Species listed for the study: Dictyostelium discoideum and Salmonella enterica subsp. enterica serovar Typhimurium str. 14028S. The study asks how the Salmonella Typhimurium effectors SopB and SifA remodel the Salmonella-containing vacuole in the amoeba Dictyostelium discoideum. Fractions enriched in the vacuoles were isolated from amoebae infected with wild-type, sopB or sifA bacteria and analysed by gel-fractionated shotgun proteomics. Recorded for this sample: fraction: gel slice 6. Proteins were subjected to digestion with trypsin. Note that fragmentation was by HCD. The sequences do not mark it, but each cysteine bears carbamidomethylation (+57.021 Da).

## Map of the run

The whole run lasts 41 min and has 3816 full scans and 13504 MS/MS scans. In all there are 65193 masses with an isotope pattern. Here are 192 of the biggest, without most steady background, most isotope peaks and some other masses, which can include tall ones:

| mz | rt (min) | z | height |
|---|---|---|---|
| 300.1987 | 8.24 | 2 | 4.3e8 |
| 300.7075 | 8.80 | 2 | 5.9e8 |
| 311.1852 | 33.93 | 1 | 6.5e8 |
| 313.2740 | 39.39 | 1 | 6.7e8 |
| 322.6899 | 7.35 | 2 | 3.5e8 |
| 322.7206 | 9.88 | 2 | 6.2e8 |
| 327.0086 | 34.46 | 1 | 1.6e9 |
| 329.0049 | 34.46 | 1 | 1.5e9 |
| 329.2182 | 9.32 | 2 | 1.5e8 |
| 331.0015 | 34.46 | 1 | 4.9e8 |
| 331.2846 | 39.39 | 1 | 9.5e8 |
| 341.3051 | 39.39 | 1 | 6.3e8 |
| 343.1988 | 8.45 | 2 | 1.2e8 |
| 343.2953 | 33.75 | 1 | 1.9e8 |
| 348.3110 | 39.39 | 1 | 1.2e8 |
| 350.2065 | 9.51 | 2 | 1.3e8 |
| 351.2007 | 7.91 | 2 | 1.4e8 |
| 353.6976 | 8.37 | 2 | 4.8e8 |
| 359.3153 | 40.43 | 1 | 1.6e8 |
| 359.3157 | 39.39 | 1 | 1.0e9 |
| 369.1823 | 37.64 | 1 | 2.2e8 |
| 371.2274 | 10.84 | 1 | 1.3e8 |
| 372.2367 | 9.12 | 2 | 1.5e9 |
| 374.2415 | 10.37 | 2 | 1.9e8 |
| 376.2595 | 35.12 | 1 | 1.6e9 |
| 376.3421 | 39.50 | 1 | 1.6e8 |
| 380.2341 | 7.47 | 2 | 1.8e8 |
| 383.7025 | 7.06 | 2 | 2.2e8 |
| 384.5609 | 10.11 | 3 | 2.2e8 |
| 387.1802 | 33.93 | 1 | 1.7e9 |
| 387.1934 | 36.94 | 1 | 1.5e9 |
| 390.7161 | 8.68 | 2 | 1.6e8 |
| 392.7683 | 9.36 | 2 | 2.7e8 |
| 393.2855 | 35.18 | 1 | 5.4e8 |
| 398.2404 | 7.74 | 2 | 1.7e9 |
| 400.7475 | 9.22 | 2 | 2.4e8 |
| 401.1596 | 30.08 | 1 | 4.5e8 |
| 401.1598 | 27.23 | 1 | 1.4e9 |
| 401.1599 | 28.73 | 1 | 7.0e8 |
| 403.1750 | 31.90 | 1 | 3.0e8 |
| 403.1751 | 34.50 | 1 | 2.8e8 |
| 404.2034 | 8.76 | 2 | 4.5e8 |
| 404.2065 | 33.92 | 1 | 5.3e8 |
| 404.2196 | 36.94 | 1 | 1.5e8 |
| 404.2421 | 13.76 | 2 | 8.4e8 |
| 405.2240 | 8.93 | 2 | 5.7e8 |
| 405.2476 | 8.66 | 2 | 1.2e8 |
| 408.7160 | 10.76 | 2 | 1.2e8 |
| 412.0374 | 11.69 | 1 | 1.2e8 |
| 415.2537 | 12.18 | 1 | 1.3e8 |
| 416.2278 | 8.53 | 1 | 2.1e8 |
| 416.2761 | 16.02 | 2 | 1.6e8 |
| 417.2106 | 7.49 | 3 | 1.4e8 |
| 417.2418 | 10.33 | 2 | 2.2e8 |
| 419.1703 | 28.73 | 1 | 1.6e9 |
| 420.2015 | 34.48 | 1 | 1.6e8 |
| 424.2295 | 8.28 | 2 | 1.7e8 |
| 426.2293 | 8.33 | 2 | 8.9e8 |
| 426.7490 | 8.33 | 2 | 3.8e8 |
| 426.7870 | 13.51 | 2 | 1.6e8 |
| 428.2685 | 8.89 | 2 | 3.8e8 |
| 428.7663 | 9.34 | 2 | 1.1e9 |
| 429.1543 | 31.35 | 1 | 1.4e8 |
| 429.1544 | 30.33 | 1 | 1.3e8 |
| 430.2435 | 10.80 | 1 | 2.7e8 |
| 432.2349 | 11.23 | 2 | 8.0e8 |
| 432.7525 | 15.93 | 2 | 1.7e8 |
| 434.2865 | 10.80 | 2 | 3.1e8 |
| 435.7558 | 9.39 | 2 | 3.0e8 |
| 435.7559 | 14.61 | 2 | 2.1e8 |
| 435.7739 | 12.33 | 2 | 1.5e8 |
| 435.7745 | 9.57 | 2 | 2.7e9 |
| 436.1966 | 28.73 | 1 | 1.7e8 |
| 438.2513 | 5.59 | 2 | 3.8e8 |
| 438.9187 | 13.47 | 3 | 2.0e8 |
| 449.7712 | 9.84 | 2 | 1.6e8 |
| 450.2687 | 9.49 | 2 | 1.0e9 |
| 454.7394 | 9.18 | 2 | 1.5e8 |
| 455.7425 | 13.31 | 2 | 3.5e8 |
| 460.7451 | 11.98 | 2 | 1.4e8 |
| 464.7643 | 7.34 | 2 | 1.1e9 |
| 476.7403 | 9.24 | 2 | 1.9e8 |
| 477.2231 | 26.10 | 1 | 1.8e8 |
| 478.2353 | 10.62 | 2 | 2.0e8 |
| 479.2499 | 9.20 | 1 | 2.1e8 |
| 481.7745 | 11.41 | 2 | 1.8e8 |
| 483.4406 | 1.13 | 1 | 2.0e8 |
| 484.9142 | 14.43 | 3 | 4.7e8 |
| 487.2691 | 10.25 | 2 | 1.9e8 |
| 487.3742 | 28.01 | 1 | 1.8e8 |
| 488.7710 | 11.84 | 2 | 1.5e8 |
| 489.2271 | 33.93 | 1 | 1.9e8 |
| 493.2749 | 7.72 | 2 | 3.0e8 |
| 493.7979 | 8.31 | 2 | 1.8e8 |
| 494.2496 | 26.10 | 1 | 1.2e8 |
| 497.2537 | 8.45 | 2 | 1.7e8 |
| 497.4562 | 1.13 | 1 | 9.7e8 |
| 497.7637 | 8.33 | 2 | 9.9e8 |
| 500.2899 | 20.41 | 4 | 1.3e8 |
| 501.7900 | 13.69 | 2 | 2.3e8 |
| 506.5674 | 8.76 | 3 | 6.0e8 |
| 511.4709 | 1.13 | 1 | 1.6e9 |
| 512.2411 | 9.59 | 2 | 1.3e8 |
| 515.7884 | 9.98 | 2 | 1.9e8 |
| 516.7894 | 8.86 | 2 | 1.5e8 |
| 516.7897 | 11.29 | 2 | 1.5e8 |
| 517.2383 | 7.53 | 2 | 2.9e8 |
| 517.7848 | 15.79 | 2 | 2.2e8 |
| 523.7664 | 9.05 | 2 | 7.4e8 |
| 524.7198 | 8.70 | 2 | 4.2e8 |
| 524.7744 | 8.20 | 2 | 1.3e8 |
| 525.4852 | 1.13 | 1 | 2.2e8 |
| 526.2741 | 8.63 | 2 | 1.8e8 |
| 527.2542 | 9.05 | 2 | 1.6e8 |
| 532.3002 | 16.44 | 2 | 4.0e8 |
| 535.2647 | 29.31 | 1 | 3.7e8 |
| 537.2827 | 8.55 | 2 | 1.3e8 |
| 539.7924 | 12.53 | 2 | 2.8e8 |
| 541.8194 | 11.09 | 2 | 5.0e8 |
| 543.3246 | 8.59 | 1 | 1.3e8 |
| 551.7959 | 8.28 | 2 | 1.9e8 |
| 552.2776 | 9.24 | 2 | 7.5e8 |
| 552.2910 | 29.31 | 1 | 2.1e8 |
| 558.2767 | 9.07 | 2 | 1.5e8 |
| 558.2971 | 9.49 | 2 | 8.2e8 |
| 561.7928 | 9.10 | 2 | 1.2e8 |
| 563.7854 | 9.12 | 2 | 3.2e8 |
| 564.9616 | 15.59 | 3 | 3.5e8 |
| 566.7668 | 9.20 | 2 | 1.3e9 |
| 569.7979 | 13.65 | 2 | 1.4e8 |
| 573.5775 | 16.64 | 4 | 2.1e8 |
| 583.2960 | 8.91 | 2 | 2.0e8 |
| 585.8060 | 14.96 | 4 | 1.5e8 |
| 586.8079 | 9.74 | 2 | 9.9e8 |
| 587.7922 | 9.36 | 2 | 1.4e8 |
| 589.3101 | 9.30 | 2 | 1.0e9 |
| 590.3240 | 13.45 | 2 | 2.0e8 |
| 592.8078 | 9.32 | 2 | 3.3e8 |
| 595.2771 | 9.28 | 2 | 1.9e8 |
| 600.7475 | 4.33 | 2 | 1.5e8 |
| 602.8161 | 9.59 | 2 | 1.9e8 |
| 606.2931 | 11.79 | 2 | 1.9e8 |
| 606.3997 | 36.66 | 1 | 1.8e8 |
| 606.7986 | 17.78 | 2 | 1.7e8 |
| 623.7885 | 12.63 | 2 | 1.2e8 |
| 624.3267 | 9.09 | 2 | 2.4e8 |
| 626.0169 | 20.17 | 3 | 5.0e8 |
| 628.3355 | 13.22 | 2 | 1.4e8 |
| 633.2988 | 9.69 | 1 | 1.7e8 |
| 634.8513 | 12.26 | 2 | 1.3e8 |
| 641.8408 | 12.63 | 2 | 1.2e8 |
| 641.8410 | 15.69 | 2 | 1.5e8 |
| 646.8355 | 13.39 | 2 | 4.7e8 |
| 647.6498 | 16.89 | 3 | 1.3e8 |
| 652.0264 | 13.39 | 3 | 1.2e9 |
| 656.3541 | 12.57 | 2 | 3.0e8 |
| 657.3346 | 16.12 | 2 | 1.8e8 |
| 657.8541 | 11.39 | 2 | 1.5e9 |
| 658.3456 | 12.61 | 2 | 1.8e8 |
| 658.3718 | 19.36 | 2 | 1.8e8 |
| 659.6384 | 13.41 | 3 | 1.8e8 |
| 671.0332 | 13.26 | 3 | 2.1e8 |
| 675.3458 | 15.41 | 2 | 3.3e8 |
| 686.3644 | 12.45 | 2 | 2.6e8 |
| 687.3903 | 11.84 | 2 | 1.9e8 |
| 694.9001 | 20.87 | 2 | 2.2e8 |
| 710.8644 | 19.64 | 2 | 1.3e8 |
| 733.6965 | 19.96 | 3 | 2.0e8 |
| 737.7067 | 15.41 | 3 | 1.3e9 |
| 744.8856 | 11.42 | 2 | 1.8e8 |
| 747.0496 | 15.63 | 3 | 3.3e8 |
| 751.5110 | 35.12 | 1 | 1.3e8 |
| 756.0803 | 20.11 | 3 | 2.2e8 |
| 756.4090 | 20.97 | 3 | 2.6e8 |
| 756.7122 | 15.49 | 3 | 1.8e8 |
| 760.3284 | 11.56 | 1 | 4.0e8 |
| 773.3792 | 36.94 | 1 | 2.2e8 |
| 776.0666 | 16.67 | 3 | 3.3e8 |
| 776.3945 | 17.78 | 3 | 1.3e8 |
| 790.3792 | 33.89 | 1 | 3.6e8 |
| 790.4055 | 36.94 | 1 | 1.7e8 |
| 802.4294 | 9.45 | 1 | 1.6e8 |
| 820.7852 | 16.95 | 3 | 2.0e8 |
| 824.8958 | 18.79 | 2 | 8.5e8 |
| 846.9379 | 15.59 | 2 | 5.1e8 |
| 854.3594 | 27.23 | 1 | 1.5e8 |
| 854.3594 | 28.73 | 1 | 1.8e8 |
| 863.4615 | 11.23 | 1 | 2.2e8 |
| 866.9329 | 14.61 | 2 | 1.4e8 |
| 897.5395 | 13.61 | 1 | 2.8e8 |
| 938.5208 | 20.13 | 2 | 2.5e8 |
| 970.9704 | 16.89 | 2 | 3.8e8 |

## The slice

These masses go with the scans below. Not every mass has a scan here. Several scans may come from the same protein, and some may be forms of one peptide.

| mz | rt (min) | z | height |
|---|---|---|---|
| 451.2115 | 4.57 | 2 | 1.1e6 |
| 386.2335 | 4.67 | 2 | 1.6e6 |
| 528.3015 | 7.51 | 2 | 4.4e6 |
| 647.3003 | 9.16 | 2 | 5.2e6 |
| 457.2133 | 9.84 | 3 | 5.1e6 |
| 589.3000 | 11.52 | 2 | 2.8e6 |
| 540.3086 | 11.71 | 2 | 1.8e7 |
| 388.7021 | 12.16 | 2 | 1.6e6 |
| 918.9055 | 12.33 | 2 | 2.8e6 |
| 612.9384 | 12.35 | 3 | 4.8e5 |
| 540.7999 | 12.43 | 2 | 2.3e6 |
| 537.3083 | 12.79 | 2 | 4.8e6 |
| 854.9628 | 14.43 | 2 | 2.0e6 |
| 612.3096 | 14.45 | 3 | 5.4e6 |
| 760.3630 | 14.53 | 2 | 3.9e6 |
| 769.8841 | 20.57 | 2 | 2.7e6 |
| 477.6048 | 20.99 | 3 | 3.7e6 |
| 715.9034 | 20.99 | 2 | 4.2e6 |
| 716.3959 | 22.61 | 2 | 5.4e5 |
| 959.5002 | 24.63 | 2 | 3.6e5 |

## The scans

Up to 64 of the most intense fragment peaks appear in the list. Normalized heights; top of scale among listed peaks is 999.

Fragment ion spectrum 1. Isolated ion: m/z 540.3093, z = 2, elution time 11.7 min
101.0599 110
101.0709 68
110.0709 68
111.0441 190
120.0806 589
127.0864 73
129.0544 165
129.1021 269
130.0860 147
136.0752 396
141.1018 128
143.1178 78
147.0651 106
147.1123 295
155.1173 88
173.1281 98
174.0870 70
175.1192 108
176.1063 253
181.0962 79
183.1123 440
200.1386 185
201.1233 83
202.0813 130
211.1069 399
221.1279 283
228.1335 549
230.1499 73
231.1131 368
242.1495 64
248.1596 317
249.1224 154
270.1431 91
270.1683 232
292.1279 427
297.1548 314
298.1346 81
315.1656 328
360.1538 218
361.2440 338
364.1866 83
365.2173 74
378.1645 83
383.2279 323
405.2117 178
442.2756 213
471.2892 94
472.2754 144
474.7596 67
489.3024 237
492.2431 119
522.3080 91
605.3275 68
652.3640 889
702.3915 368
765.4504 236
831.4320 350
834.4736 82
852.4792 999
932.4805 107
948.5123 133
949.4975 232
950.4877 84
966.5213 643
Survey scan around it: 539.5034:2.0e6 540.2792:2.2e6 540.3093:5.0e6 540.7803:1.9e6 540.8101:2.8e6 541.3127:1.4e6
Possible identities:
* INSLYQLTK, probability 99%
Protein: Asl1-like glycosyl hydrolase catalytic domain-containing protein (DDB_G0281609, Q54TQ9)
Annotated peaks: 101.0709 = immonium Q; 129.1021 = y(1)-H2O; 130.0860 = y(1)-NH3; 136.0752 = immonium Y; 147.1123 = y(1); 173.1281 = internal SL-CO; 174.0870 = internal NS-CO; 183.1123 = internal SL-H2O; 200.1386 = a(2); 201.1233 = internal SL; 202.0813 = internal NS; 211.1069 = b(2)-NH3; 228.1335 = b(2); 230.1499 = y(2)-H2O; 242.1495 = internal QL; 248.1596 = y(2); 292.1279 = internal YQ; 297.1548 = b(3)-H2O; 315.1656 = b(3); 361.2440 = y(3); 364.1866 = internal SLY; 383.2279 = y(6)(2+); 405.2117 = internal LYQ; 471.2892 = y(4)-H2O; 472.2754 = y(4)-NH3; 474.7596 = y(8)-H2O(2+); 489.3024 = y(4); 492.2431 = internal SLYQ; 652.3640 = y(5); 765.4504 = y(6); 834.4736 = y(7)-H2O; 852.4792 = y(7); 948.5123 = y(8)-H2O; 949.4975 = y(8)-NH3; 966.5213 = y(8)

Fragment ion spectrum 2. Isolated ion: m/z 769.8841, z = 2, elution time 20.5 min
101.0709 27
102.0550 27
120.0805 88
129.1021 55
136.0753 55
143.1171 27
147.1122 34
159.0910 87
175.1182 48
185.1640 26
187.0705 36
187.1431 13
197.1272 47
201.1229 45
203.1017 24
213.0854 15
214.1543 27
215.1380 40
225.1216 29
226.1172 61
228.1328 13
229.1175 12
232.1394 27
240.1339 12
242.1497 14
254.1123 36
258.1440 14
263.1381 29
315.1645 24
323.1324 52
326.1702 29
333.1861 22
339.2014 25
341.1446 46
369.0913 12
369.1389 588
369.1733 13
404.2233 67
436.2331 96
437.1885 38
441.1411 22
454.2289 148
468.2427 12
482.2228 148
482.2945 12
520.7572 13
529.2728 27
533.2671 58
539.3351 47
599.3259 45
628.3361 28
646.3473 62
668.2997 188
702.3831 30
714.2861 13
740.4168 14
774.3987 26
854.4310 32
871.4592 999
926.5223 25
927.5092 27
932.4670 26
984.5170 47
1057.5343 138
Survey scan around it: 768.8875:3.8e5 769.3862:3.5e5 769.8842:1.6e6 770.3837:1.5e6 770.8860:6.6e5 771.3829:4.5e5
Possible identities:
* [-17.0265]-QAADLWPQLEATGR, probability 99%
Protein: Asl1-like glycosyl hydrolase catalytic domain-containing protein (DDB_G0281609, Q54TQ9)
Annotated peaks: 101.0709 = immonium Q; 102.0550 = immonium E; 159.0910 = immonium W; 175.1182 = y(1); 187.0705 = internal AD; 201.1229 = internal DL-CO; 214.1543 = internal QL-CO; 226.1172 = a(3); 229.1175 = internal DL; 232.1394 = y(2); 242.1497 = internal QL; 254.1123 = b(3); 333.1861 = y(3); 339.2014 = internal PQL; 341.1446 = a(4); 369.1389 = b(4); 404.2233 = y(4); 436.2331 = y(8)(2+); 454.2289 = a(5); 468.2427 = internal PQLE; 482.2228 = b(5); 520.7572 = y(9)-NH3(2+); 529.2728 = y(9)(2+); 533.2671 = y(5); 628.3361 = y(6)-H2O; 646.3473 = y(6); 668.2997 = b(6); 854.4310 = y(8)-NH3; 871.4592 = y(8); 1057.5343 = y(9)

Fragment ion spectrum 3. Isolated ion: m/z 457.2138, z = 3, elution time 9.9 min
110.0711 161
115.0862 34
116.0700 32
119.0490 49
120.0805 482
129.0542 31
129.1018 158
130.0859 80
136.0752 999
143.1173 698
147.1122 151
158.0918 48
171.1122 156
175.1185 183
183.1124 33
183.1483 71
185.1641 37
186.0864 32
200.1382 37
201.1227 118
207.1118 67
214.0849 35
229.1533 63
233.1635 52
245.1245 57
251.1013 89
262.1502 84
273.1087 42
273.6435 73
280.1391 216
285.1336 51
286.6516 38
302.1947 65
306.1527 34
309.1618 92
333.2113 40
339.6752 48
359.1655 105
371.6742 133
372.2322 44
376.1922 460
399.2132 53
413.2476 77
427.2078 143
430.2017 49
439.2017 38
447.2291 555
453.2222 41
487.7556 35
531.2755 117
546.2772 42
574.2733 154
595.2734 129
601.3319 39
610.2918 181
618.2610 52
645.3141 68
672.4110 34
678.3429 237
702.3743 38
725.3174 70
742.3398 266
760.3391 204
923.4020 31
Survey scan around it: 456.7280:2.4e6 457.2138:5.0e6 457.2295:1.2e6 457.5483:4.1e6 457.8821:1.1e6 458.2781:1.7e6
Possible identities:
* AAHFFADYANSR, probability 99%
Protein: 4-aminobutyrate aminotransferase (gabT, Q55FI1)
Annotated peaks: 110.0711 = immonium H; 115.0862 = a(2); 120.0805 = immonium F; 136.0752 = immonium Y; 158.0918 = y(1)-NH3; 175.1185 = y(1); 186.0864 = internal AN; 245.1245 = y(2)-NH3; 262.1502 = y(2); 280.1391 = b(3); 285.1336 = internal HF; 359.1655 = y(3)-NH3; 376.1922 = y(3); 399.2132 = a(4); 427.2078 = b(4); 430.2017 = y(4)-NH3; 447.2291 = y(4); 546.2772 = a(5); 574.2733 = b(5); 610.2918 = y(5); 645.3141 = b(6); 725.3174 = y(6); 760.3391 = b(7); 923.4020 = b(8)

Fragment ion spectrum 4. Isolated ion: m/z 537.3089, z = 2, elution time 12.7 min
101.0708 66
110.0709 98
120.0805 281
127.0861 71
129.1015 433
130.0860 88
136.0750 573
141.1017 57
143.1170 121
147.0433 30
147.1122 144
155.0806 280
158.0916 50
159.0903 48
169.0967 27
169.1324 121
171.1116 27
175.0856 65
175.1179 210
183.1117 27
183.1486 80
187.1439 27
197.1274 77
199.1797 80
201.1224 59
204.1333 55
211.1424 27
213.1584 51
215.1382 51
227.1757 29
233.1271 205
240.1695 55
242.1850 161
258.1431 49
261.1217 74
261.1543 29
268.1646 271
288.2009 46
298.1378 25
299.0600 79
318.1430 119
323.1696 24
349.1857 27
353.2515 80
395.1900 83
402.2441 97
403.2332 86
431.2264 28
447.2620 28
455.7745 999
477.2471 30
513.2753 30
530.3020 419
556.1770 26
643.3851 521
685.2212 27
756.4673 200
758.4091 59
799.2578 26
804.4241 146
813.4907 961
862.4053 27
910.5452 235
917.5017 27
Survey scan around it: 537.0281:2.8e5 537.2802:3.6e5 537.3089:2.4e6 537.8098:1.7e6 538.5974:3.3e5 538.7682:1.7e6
Possible identities:
* YPGLIQNIR, probability 99%
Protein: 4-aminobutyrate aminotransferase (gabT, Q55FI1)
Annotated peaks: 101.0708 = immonium Q; 127.0861 = internal PG-CO; 136.0750 = immonium Y; 143.1170 = internal GL-CO; 155.0806 = internal PG; 158.0916 = y(1)-NH3; 171.1116 = internal GL; 175.1179 = y(1); 199.1797 = internal LI-CO; 227.1757 = internal LI; 233.1271 = a(2); 261.1217 = b(2); 268.1646 = internal PGL; 288.2009 = y(2); 318.1430 = b(3); 402.2441 = y(3); 403.2332 = a(4); 431.2264 = b(4); 447.2620 = y(8)-NH3(2+); 455.7745 = y(8)(2+); 513.2753 = y(4)-NH3; 530.3020 = y(4); 643.3851 = y(5); 756.4673 = y(6); 813.4907 = y(7); 910.5452 = y(8)

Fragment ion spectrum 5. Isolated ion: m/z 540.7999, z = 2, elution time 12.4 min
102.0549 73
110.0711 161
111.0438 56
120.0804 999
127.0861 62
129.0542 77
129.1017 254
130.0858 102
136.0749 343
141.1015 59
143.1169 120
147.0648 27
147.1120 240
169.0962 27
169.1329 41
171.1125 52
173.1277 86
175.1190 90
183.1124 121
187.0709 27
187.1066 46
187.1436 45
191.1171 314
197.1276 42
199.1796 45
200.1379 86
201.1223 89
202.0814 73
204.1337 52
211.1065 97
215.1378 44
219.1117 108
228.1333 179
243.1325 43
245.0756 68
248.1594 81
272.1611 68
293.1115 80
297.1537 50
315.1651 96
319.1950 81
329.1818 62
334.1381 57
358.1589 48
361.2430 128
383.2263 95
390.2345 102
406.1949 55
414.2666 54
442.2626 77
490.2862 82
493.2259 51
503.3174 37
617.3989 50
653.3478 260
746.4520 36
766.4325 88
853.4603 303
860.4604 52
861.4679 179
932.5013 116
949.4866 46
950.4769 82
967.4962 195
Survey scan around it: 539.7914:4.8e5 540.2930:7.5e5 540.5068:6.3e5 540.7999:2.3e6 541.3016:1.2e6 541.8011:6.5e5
Against scan 1, the neutral mass is about 0.98 Da heavier. The peaks in common include scan 1's b(2), b(3), y(1), y(2) and y(3). Shifted by that mass: scan 1's y(4) to 490.2862, y(5) to 653.3478, y(6) to 766.4325, y(7) to 853.4603.
Possible identities:
* INSLYQ[+0.9840]LTK, probability 99%
Protein: Asl1-like glycosyl hydrolase catalytic domain-containing protein (DDB_G0281609, Q54TQ9)
Annotated peaks: 129.1017 = y(1)-H2O; 130.0858 = y(1)-NH3; 136.0749 = immonium Y; 147.1120 = y(1); 200.1379 = a(2); 211.1065 = b(2)-NH3; 228.1333 = b(2); 248.1594 = y(2); 297.1537 = b(3)-H2O; 315.1651 = b(3); 361.2430 = y(3); 406.1949 = internal LYQ[+0.9840]; 490.2862 = y(4); 493.2259 = internal SLYQ[+0.9840]; 653.3478 = y(5); 766.4325 = y(6); 853.4603 = y(7); 949.4866 = y(8)-H2O; 950.4769 = y(8)-NH3

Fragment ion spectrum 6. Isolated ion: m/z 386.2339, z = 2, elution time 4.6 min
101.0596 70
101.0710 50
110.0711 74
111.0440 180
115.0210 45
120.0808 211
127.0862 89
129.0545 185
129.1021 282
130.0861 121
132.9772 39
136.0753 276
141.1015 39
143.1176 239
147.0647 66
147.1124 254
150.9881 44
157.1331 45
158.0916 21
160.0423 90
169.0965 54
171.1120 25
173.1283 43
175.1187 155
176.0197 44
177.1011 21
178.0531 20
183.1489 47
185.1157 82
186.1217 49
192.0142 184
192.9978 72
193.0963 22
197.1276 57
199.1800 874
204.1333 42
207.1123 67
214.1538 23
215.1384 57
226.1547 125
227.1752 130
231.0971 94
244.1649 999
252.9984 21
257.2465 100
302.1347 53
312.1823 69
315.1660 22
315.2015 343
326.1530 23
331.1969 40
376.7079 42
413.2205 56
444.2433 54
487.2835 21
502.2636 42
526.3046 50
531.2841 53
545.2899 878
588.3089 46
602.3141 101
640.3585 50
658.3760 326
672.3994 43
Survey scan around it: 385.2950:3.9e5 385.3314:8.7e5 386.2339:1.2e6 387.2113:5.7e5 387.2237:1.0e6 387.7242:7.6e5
Possible identities:
* IITEAPK, probability 99%
Protein: Lupus La protein (DDB_G0281763, Q54TG6)
Annotated peaks: 129.1021 = y(1)-H2O; 130.0861 = y(1)-NH3; 141.1015 = internal AP-CO; 147.1124 = y(1); 169.0965 = internal AP; 197.1276 = internal IT-H2O; 199.1800 = a(2); 215.1384 = internal IT; 226.1547 = y(2)-H2O; 227.1752 = b(2); 231.0971 = internal TE; 244.1649 = y(2); 302.1347 = internal TEA; 315.2015 = y(3); 444.2433 = y(4); 545.2899 = y(5); 640.3585 = y(6)-H2O; 658.3760 = y(6)

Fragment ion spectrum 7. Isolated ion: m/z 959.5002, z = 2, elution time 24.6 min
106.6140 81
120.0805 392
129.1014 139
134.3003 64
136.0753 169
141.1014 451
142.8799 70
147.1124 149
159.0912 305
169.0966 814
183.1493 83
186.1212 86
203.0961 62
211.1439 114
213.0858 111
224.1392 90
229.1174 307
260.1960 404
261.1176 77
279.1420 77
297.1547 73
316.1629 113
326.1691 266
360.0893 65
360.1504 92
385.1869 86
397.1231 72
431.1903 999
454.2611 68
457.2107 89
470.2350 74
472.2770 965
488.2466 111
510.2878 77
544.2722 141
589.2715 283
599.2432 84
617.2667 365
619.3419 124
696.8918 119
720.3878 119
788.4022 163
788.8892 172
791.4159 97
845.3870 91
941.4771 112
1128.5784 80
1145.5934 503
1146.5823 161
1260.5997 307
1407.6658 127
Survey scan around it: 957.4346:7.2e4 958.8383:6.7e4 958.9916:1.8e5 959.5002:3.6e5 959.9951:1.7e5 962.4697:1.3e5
Possible identities:
* LDIPAFDWPAATFPDLK via the M+1 peak, probability 90%
Protein: 4-aminobutyrate aminotransferase (gabT, Q55FI1)
Annotated peaks: 120.0805 = immonium F; 129.1014 = y(1)-H2O; 147.1124 = y(1); 159.0912 = immonium W; 229.1174 = b(2); 260.1960 = y(2); 316.1629 = internal PAF; 326.1691 = internal DIP; 431.1903 = internal PAFD; 454.2611 = y(4)-H2O; 472.2770 = y(4); 488.2466 = internal PAATF; 510.2878 = b(5); 617.2667 = internal PAFDW; 619.3419 = y(5); 720.3878 = y(6); 788.4022 = y(14)(2+); 1128.5784 = y(10)-NH3; 1145.5934 = y(10)

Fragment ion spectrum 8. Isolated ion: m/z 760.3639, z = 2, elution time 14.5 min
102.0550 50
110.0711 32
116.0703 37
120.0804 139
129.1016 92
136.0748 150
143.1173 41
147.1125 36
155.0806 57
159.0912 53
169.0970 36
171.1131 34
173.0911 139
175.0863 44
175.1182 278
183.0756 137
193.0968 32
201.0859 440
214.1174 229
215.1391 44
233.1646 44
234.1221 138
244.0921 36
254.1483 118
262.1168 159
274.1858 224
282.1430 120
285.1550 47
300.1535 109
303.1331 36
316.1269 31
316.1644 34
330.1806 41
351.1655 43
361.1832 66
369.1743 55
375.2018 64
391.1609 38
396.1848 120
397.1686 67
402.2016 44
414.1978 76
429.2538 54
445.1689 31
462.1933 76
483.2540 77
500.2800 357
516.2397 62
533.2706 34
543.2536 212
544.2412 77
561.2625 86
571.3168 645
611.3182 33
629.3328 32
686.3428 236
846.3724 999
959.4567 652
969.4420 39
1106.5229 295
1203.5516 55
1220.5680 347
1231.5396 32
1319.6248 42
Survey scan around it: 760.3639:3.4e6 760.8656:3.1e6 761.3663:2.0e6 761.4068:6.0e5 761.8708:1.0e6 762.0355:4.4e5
Possible identities:
* EAVNFICDAPEVR, probability 99%
Protein: Probable methylmalonate-semialdehyde/malonate-semialdehyde dehydrogenase [acylating], mitochondrial (mmsdh, Q54I10)
Annotated peaks: 102.0550 = a(1); 120.0804 = immonium F; 143.1173 = internal AV-CO; 169.0970 = internal AP; 171.1131 = internal AV; 173.0911 = a(2); 175.1182 = y(1); 183.0756 = b(2)-H2O; 201.0859 = b(2); 214.1174 = internal VN; 234.1221 = internal NF-CO; 262.1168 = internal NF; 274.1858 = y(2); 282.1430 = b(3)-H2O; 285.1550 = internal AVN; 300.1535 = b(3); 361.1832 = internal VNF; 375.2018 = internal NFI; 396.1848 = b(4)-H2O; 397.1686 = b(4)-NH3; 414.1978 = b(4); 483.2540 = y(4)-NH3; 500.2800 = y(4); 533.2706 = a(5); 543.2536 = b(5)-H2O; 544.2412 = b(5)-NH3; 561.2625 = b(5); 571.3168 = y(5); 686.3428 = y(6); 846.3724 = y(7); 959.4567 = y(8); 1106.5229 = y(9); 1220.5680 = y(10); 1319.6248 = y(11)

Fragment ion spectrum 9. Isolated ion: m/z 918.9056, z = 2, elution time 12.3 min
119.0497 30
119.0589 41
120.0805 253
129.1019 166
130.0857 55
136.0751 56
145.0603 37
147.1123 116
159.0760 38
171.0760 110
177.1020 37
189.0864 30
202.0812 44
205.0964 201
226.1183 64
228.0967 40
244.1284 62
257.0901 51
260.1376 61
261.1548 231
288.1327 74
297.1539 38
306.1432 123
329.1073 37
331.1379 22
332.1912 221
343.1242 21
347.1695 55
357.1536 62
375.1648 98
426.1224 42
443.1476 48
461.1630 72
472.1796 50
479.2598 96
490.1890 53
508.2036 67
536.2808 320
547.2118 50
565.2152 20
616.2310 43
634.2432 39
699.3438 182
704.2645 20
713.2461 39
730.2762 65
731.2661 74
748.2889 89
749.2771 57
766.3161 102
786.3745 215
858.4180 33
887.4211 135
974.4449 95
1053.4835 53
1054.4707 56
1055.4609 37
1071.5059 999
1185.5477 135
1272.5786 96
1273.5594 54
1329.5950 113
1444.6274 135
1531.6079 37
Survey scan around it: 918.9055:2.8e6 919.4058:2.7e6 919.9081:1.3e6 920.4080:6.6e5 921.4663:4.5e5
Possible identities:
* FGTSN[+0.9840]GSNPSTSYGFANK, probability 99%
Protein: Outer membrane porin C (ompC, P0A263, Salmonella typhimurium)
Annotated peaks: 120.0805 = immonium F; 129.1019 = y(1)-H2O; 130.0857 = y(1)-NH3; 136.0751 = immonium Y; 145.0603 = internal GS; 147.1123 = y(1); 159.0760 = internal GT; 171.0760 = internal TS-H2O; 177.1020 = a(2); 189.0864 = internal TS; 202.0812 = internal SN; 205.0964 = b(2); 244.1284 = y(2)-NH3; 261.1548 = y(2); 288.1327 = b(3)-H2O; 306.1432 = b(3); 332.1912 = y(3); 375.1648 = b(4)-H2O; 479.2598 = y(4); 490.1890 = b(5)-H2O; 508.2036 = b(5); 536.2808 = y(5); 547.2118 = b(6)-H2O; 634.2432 = b(7)-H2O; 699.3438 = y(6); 748.2889 = b(8)-H2O; 749.2771 = b(8)-NH3; 786.3745 = y(7); 887.4211 = y(8); 974.4449 = y(9); 1054.4707 = y(10)-NH3; 1071.5059 = y(10); 1185.5477 = y(11); 1272.5786 = y(12); 1329.5950 = y(13); 1444.6274 = y(14)

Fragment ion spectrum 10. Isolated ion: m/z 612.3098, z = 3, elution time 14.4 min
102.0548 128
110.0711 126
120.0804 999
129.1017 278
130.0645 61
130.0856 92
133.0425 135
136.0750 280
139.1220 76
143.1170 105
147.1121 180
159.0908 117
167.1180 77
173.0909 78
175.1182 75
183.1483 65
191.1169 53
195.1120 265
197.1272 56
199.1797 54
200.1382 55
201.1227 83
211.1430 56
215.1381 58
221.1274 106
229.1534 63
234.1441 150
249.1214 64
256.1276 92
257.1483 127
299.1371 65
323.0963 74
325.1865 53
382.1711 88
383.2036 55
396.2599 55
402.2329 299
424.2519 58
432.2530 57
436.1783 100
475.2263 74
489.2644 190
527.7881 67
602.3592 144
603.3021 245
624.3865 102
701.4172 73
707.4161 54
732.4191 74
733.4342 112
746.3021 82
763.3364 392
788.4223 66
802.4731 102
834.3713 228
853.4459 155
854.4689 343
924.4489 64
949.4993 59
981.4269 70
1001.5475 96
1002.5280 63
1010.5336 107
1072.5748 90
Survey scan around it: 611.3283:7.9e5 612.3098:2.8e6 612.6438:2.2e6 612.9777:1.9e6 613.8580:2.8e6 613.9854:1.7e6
Possible identities:
* KPVWLTEFACNSPASK, probability 99%
Protein: Asl1-like glycosyl hydrolase catalytic domain-containing protein (DDB_G0281609, Q54TQ9)
Annotated peaks: 102.0548 = immonium E; 120.0804 = immonium F; 129.1017 = y(1)-H2O; 130.0856 = y(1)-NH3; 133.0425 = immonium C(cam); 147.1121 = y(1); 159.0908 = immonium W; 197.1272 = internal PV; 215.1381 = internal LT; 234.1441 = y(2); 256.1276 = internal SPA; 382.1711 = y(7)(2+); 383.2036 = internal PVW; 402.2329 = y(4); 489.2644 = y(5); 527.7881 = b(9)-H2O(2+); 603.3021 = y(6); 624.3865 = b(5); 707.4161 = b(6)-H2O; 746.3021 = y(7)-NH3; 763.3364 = y(7); 834.3713 = y(8); 854.4689 = b(7); 1001.5475 = b(8); 1072.5748 = b(9)

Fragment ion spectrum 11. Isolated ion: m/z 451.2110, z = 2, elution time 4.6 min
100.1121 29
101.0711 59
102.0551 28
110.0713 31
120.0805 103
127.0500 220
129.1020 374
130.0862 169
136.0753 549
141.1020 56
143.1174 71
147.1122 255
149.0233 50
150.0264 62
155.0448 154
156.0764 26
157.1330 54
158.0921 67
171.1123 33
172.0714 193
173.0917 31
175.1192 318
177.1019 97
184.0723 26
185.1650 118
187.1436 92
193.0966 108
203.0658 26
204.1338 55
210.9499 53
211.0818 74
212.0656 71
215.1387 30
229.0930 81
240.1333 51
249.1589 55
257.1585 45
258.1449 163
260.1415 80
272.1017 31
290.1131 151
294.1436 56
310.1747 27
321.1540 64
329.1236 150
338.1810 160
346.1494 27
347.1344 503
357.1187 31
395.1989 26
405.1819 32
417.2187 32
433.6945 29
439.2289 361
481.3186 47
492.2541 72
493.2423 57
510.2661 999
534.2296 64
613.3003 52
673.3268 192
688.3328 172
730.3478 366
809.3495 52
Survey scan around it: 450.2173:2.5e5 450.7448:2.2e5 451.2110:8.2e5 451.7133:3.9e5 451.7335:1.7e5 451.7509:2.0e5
Possible identities:
* GNGYATYR, probability 99%
Protein: Outer membrane porin C (ompC, P0A263, Salmonella typhimurium)
Annotated peaks: 136.0753 = immonium Y; 155.0448 = b(2)-NH3; 158.0921 = y(1)-NH3; 172.0714 = b(2); 173.0917 = internal AT; 175.1192 = y(1); 211.0818 = b(3)-H2O; 212.0656 = b(3)-NH3; 229.0930 = b(3); 321.1540 = y(2)-NH3; 338.1810 = y(2); 439.2289 = y(3); 492.2541 = y(4)-H2O; 493.2423 = y(4)-NH3; 510.2661 = y(4); 673.3268 = y(5); 730.3478 = y(6)

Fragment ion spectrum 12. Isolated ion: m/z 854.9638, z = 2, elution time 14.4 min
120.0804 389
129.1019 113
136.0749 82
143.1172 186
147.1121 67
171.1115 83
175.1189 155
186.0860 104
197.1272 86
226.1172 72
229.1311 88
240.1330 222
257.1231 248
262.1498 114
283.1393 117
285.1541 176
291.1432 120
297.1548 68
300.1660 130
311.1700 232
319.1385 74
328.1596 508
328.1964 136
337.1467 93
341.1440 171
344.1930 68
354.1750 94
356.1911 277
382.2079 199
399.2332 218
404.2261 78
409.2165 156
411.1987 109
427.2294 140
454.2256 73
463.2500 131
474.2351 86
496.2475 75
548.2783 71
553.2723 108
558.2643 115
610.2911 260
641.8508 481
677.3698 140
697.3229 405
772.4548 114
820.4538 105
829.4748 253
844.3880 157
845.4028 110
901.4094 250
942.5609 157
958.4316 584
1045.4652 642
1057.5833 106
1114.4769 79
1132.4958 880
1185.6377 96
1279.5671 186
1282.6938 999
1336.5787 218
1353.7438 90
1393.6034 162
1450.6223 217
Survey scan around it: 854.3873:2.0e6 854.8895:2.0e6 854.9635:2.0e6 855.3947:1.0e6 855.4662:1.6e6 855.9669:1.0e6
Possible identities:
* VAGGAAPGADLGPVISAASK, probability 99%
Protein: Probable methylmalonate-semialdehyde/malonate-semialdehyde dehydrogenase [acylating], mitochondrial (mmsdh, Q54I10)
Annotated peaks: 129.1019 = y(1)-H2O; 143.1172 = a(2); 147.1121 = y(1); 171.1115 = b(2); 186.0860 = internal AGG; 226.1172 = internal APG; 240.1330 = internal AAP; 257.1231 = internal AGGA; 285.1541 = b(4); 297.1548 = internal GAAP; 328.1964 = a(5); 341.1440 = internal PGAD; 356.1911 = b(5); 399.2332 = a(6); 409.2165 = b(6)-H2O; 427.2294 = b(6); 454.2256 = internal PGADL; 463.2500 = y(5); 641.8508 = y(14)(2+); 677.3698 = y(15)(2+); 772.4548 = y(8); 829.4748 = y(9); 942.5609 = y(10); 1057.5833 = y(11); 1185.6377 = y(13); 1282.6938 = y(14)

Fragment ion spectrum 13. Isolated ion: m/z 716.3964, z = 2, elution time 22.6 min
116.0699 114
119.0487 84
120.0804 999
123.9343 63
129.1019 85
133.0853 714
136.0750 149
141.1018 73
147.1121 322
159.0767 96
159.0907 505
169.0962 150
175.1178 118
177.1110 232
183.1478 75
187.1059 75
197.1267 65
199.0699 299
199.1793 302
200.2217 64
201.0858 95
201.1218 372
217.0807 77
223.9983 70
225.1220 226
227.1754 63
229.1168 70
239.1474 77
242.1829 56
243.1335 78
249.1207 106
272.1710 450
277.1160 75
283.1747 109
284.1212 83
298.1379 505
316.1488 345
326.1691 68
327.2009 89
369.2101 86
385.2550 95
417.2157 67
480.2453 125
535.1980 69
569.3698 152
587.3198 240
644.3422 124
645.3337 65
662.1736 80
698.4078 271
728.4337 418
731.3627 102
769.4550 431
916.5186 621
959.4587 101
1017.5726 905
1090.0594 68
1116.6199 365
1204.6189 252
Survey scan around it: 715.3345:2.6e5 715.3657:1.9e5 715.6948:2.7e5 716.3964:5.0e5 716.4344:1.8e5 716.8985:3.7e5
Possible identities:
* ESVVTFAQ[+0.9840]ALLPR, probability 99%
Protein: Asl1-like glycosyl hydrolase catalytic domain-containing protein (DDB_G0281609, Q54TQ9)
Annotated peaks: 120.0804 = immonium F; 169.0962 = internal SV-H2O; 175.1178 = y(1); 187.1059 = internal SV; 199.0699 = b(2)-H2O; 199.1793 = internal LL-CO; 201.0858 = internal AQ[+0.9840]; 201.1218 = internal VT; 217.0807 = b(2); 227.1754 = internal LL; 249.1207 = internal TF; 272.1710 = y(2); 298.1379 = b(3)-H2O; 316.1488 = b(3); 385.2550 = y(3); 569.3698 = y(5); 645.3337 = b(6)-H2O; 698.4078 = y(6); 769.4550 = y(7); 916.5186 = y(8); 1017.5726 = y(9); 1116.6199 = y(10)

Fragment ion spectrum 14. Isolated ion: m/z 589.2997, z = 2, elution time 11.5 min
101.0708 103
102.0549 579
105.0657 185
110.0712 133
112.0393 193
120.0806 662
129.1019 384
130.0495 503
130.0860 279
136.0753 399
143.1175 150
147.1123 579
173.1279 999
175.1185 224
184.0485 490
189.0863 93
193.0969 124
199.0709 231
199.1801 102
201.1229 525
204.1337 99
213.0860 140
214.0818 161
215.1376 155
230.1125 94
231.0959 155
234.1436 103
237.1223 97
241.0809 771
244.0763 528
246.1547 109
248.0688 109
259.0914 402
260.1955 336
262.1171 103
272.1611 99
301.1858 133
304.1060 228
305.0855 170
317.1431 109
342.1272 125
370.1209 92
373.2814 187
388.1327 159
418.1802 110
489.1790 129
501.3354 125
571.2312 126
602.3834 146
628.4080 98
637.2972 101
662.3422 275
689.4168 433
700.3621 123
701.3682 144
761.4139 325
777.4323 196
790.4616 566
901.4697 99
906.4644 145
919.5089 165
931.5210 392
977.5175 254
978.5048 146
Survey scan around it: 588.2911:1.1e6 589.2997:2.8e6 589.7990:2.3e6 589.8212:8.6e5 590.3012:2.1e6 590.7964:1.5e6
Possible identities:
* [+42.0106]-SEETSTQILK, probability 99%
Protein: Lupus La protein (DDB_G0281763, Q54TG6)
Annotated peaks: 101.0708 = immonium Q; 102.0549 = a(1); 129.1019 = y(1)-H2O; 130.0495 = b(1); 130.0860 = y(1)-NH3; 147.1123 = y(1); 231.0959 = a(2); 241.0809 = b(2)-H2O; 259.0914 = b(2); 260.1955 = y(2); 317.1431 = internal STQ; 370.1209 = b(3)-H2O; 373.2814 = y(3); 388.1327 = b(3); 489.1790 = b(4); 501.3354 = y(4); 602.3834 = y(5); 689.4168 = y(6); 790.4616 = y(7); 919.5089 = y(8)

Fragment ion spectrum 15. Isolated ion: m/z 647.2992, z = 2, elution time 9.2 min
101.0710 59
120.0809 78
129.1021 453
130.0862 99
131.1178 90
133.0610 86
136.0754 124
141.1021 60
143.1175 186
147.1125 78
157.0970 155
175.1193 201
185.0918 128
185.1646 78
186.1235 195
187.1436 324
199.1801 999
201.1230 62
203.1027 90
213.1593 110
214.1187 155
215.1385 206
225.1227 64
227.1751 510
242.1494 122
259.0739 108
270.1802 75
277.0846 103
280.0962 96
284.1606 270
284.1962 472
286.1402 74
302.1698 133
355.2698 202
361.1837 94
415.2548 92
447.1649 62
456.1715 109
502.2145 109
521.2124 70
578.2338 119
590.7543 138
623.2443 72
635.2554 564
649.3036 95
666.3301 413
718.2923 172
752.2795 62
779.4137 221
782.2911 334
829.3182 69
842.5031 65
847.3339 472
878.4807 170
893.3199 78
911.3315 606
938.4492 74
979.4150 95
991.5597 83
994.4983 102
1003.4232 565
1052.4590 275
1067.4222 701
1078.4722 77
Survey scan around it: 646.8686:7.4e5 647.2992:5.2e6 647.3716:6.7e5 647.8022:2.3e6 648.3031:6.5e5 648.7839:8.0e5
Possible identities:
* LLGVEM[+15.9949]GGCGER, probability 99%
Protein: 4-aminobutyrate aminotransferase (gabT, Q55FI1)
Annotated peaks: 129.1021 = internal GV-CO; 157.0970 = internal GV; 175.1193 = y(1); 199.1801 = a(2); 227.1751 = b(2); 259.0739 = internal EM[+15.9949]-H2O; 270.1802 = internal LGV; 277.0846 = internal EM[+15.9949]; 284.1962 = b(3); 286.1402 = internal GVE; 361.1837 = y(3); 447.1649 = y(8)-H2O(2+); 456.1715 = y(8)(2+); 521.2124 = y(4); 578.2338 = y(5); 590.7543 = y(11)(2+); 635.2554 = y(6); 718.2923 = y(7)-CH4SO; 782.2911 = y(7); 847.3339 = y(8)-CH4SO; 893.3199 = y(8)-H2O; 911.3315 = y(8); 1003.4232 = y(10)-CH4SO; 1067.4222 = y(10)

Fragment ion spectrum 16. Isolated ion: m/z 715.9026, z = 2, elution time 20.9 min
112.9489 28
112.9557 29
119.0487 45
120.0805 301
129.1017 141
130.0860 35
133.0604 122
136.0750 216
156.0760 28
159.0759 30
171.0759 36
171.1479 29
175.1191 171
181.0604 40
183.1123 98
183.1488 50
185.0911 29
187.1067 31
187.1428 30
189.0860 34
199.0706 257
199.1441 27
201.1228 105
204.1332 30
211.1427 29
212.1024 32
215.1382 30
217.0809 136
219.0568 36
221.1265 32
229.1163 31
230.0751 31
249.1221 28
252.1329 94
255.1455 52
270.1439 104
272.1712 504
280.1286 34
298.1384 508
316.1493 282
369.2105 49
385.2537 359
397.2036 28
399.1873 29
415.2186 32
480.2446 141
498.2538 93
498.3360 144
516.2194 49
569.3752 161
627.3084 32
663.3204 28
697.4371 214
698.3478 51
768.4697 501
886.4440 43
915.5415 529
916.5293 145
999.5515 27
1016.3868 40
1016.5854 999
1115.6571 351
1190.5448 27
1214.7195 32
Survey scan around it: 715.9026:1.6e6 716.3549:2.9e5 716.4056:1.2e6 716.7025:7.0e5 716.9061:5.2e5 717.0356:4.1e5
Against scan 13, this peptide measures about 0.99 Da lighter. Shared peaks include that scan's b(2), b(3), y(1), y(2), y(3) and y(5). Moved by the same mass: that scan's y(6) to 697.4371, y(7) to 768.4697, y(8) to 915.5415, y(9) to 1016.5854, y(10) to 1115.6571.
Possible identities:
* ESVVTFAQALLPR, probability 99%
Protein: Asl1-like glycosyl hydrolase catalytic domain-containing protein (DDB_G0281609, Q54TQ9)
Annotated peaks: 120.0805 = immonium F; 171.1479 = internal VV-CO; 175.1191 = y(1); 183.1123 = internal VT-H2O; 183.1488 = internal LP-CO; 187.1067 = internal SV; 189.0860 = a(2); 199.0706 = b(2)-H2O; 199.1441 = internal VV; 201.1228 = internal VT; 211.1427 = internal LP; 217.0809 = b(2); 221.1265 = internal TF-CO; 249.1221 = internal TF; 255.1455 = y(2)-NH3; 272.1712 = y(2); 298.1384 = b(3)-H2O; 316.1493 = b(3); 385.2537 = y(3); 397.2036 = b(4)-H2O; 415.2186 = b(4); 498.2538 = b(5)-H2O; 498.3360 = y(4); 569.3752 = y(5); 697.4371 = y(6); 768.4697 = y(7); 915.5415 = y(8); 999.5515 = y(9)-NH3; 1016.5854 = y(9); 1115.6571 = y(10); 1214.7195 = y(11)

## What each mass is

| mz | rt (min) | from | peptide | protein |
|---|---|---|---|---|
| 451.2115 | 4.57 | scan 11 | GNGYATYR | ompC |
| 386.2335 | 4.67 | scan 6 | IITEAPK | Lupus La protein (Q54TG6) |
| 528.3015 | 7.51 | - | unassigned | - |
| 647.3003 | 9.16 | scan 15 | LLGVEM[+15.9949]GGCGER | gabT |
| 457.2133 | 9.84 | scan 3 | AAHFFADYANSR | gabT |
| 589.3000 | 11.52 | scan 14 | [+42.0106]-SEETSTQILK | Lupus La protein (Q54TG6) |
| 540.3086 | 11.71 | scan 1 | INSLYQLTK | Asl1-like glycosyl hydrolase catalytic domain-containing protein (Q54TQ9) |
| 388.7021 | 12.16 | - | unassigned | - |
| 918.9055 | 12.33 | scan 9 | FGTSN[+0.9840]GSNPSTSYGFANK | ompC |
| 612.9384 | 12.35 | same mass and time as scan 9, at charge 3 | FGTSN[+0.9840]GSNPSTSYGFANK | ompC |
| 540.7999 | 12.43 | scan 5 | INSLYQ[+0.9840]LTK | Asl1-like glycosyl hydrolase catalytic domain-containing protein (Q54TQ9) |
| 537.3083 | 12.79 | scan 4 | YPGLIQNIR | gabT |
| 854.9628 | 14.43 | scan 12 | VAGGAAPGADLGPVISAASK | mmsdh |
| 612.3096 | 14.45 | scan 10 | KPVWLTEFACNSPASK | Asl1-like glycosyl hydrolase catalytic domain-containing protein (Q54TQ9) |
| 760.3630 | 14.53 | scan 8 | EAVNFICDAPEVR | mmsdh |
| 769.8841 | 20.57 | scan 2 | [-17.0265]-QAADLWPQLEATGR | Asl1-like glycosyl hydrolase catalytic domain-containing protein (Q54TQ9) |
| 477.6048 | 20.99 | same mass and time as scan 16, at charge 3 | ESVVTFAQALLPR | Asl1-like glycosyl hydrolase catalytic domain-containing protein (Q54TQ9) |
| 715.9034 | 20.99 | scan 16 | ESVVTFAQALLPR | Asl1-like glycosyl hydrolase catalytic domain-containing protein (Q54TQ9) |
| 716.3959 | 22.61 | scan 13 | ESVVTFAQ[+0.9840]ALLPR | Asl1-like glycosyl hydrolase catalytic domain-containing protein (Q54TQ9) |
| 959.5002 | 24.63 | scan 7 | LDIPAFDWPAATFPDLK via the M+1 peak | gabT |

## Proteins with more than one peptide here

- Scans 1, 2, 5, 10, 13 and 16: 4 peptides of Asl1-like glycosyl hydrolase catalytic domain-containing protein (DDB_G0281609, Q54TQ9). These scans cover residues 106-119 and 176-213 of its 310 residues.
- Scans 3, 4, 7 and 15: 4 peptides of 4-aminobutyrate aminotransferase (gabT, Q55FI1). These scans cover residues 66-77, 232-248, 419-427 and 452-463 of its 495 residues.
- Scans 6 and 14: 2 peptides of Lupus La protein (DDB_G0281763, Q54TG6). These scans cover residues 2-11 and 152-158 of its 354 residues.
- Scans 8 and 12: 2 peptides of Probable methylmalonate-semialdehyde/malonate-semialdehyde dehydrogenase [acylating], mitochondrial (mmsdh, Q54I10). These scans cover residues 233-245 and 335-354 of its 528 residues.
- Scans 9 and 11: 2 peptides of Outer membrane porin C (ompC, P0A263, Salmonella typhimurium). These scans cover residues 146-153 and 266-283 of its 378 residues.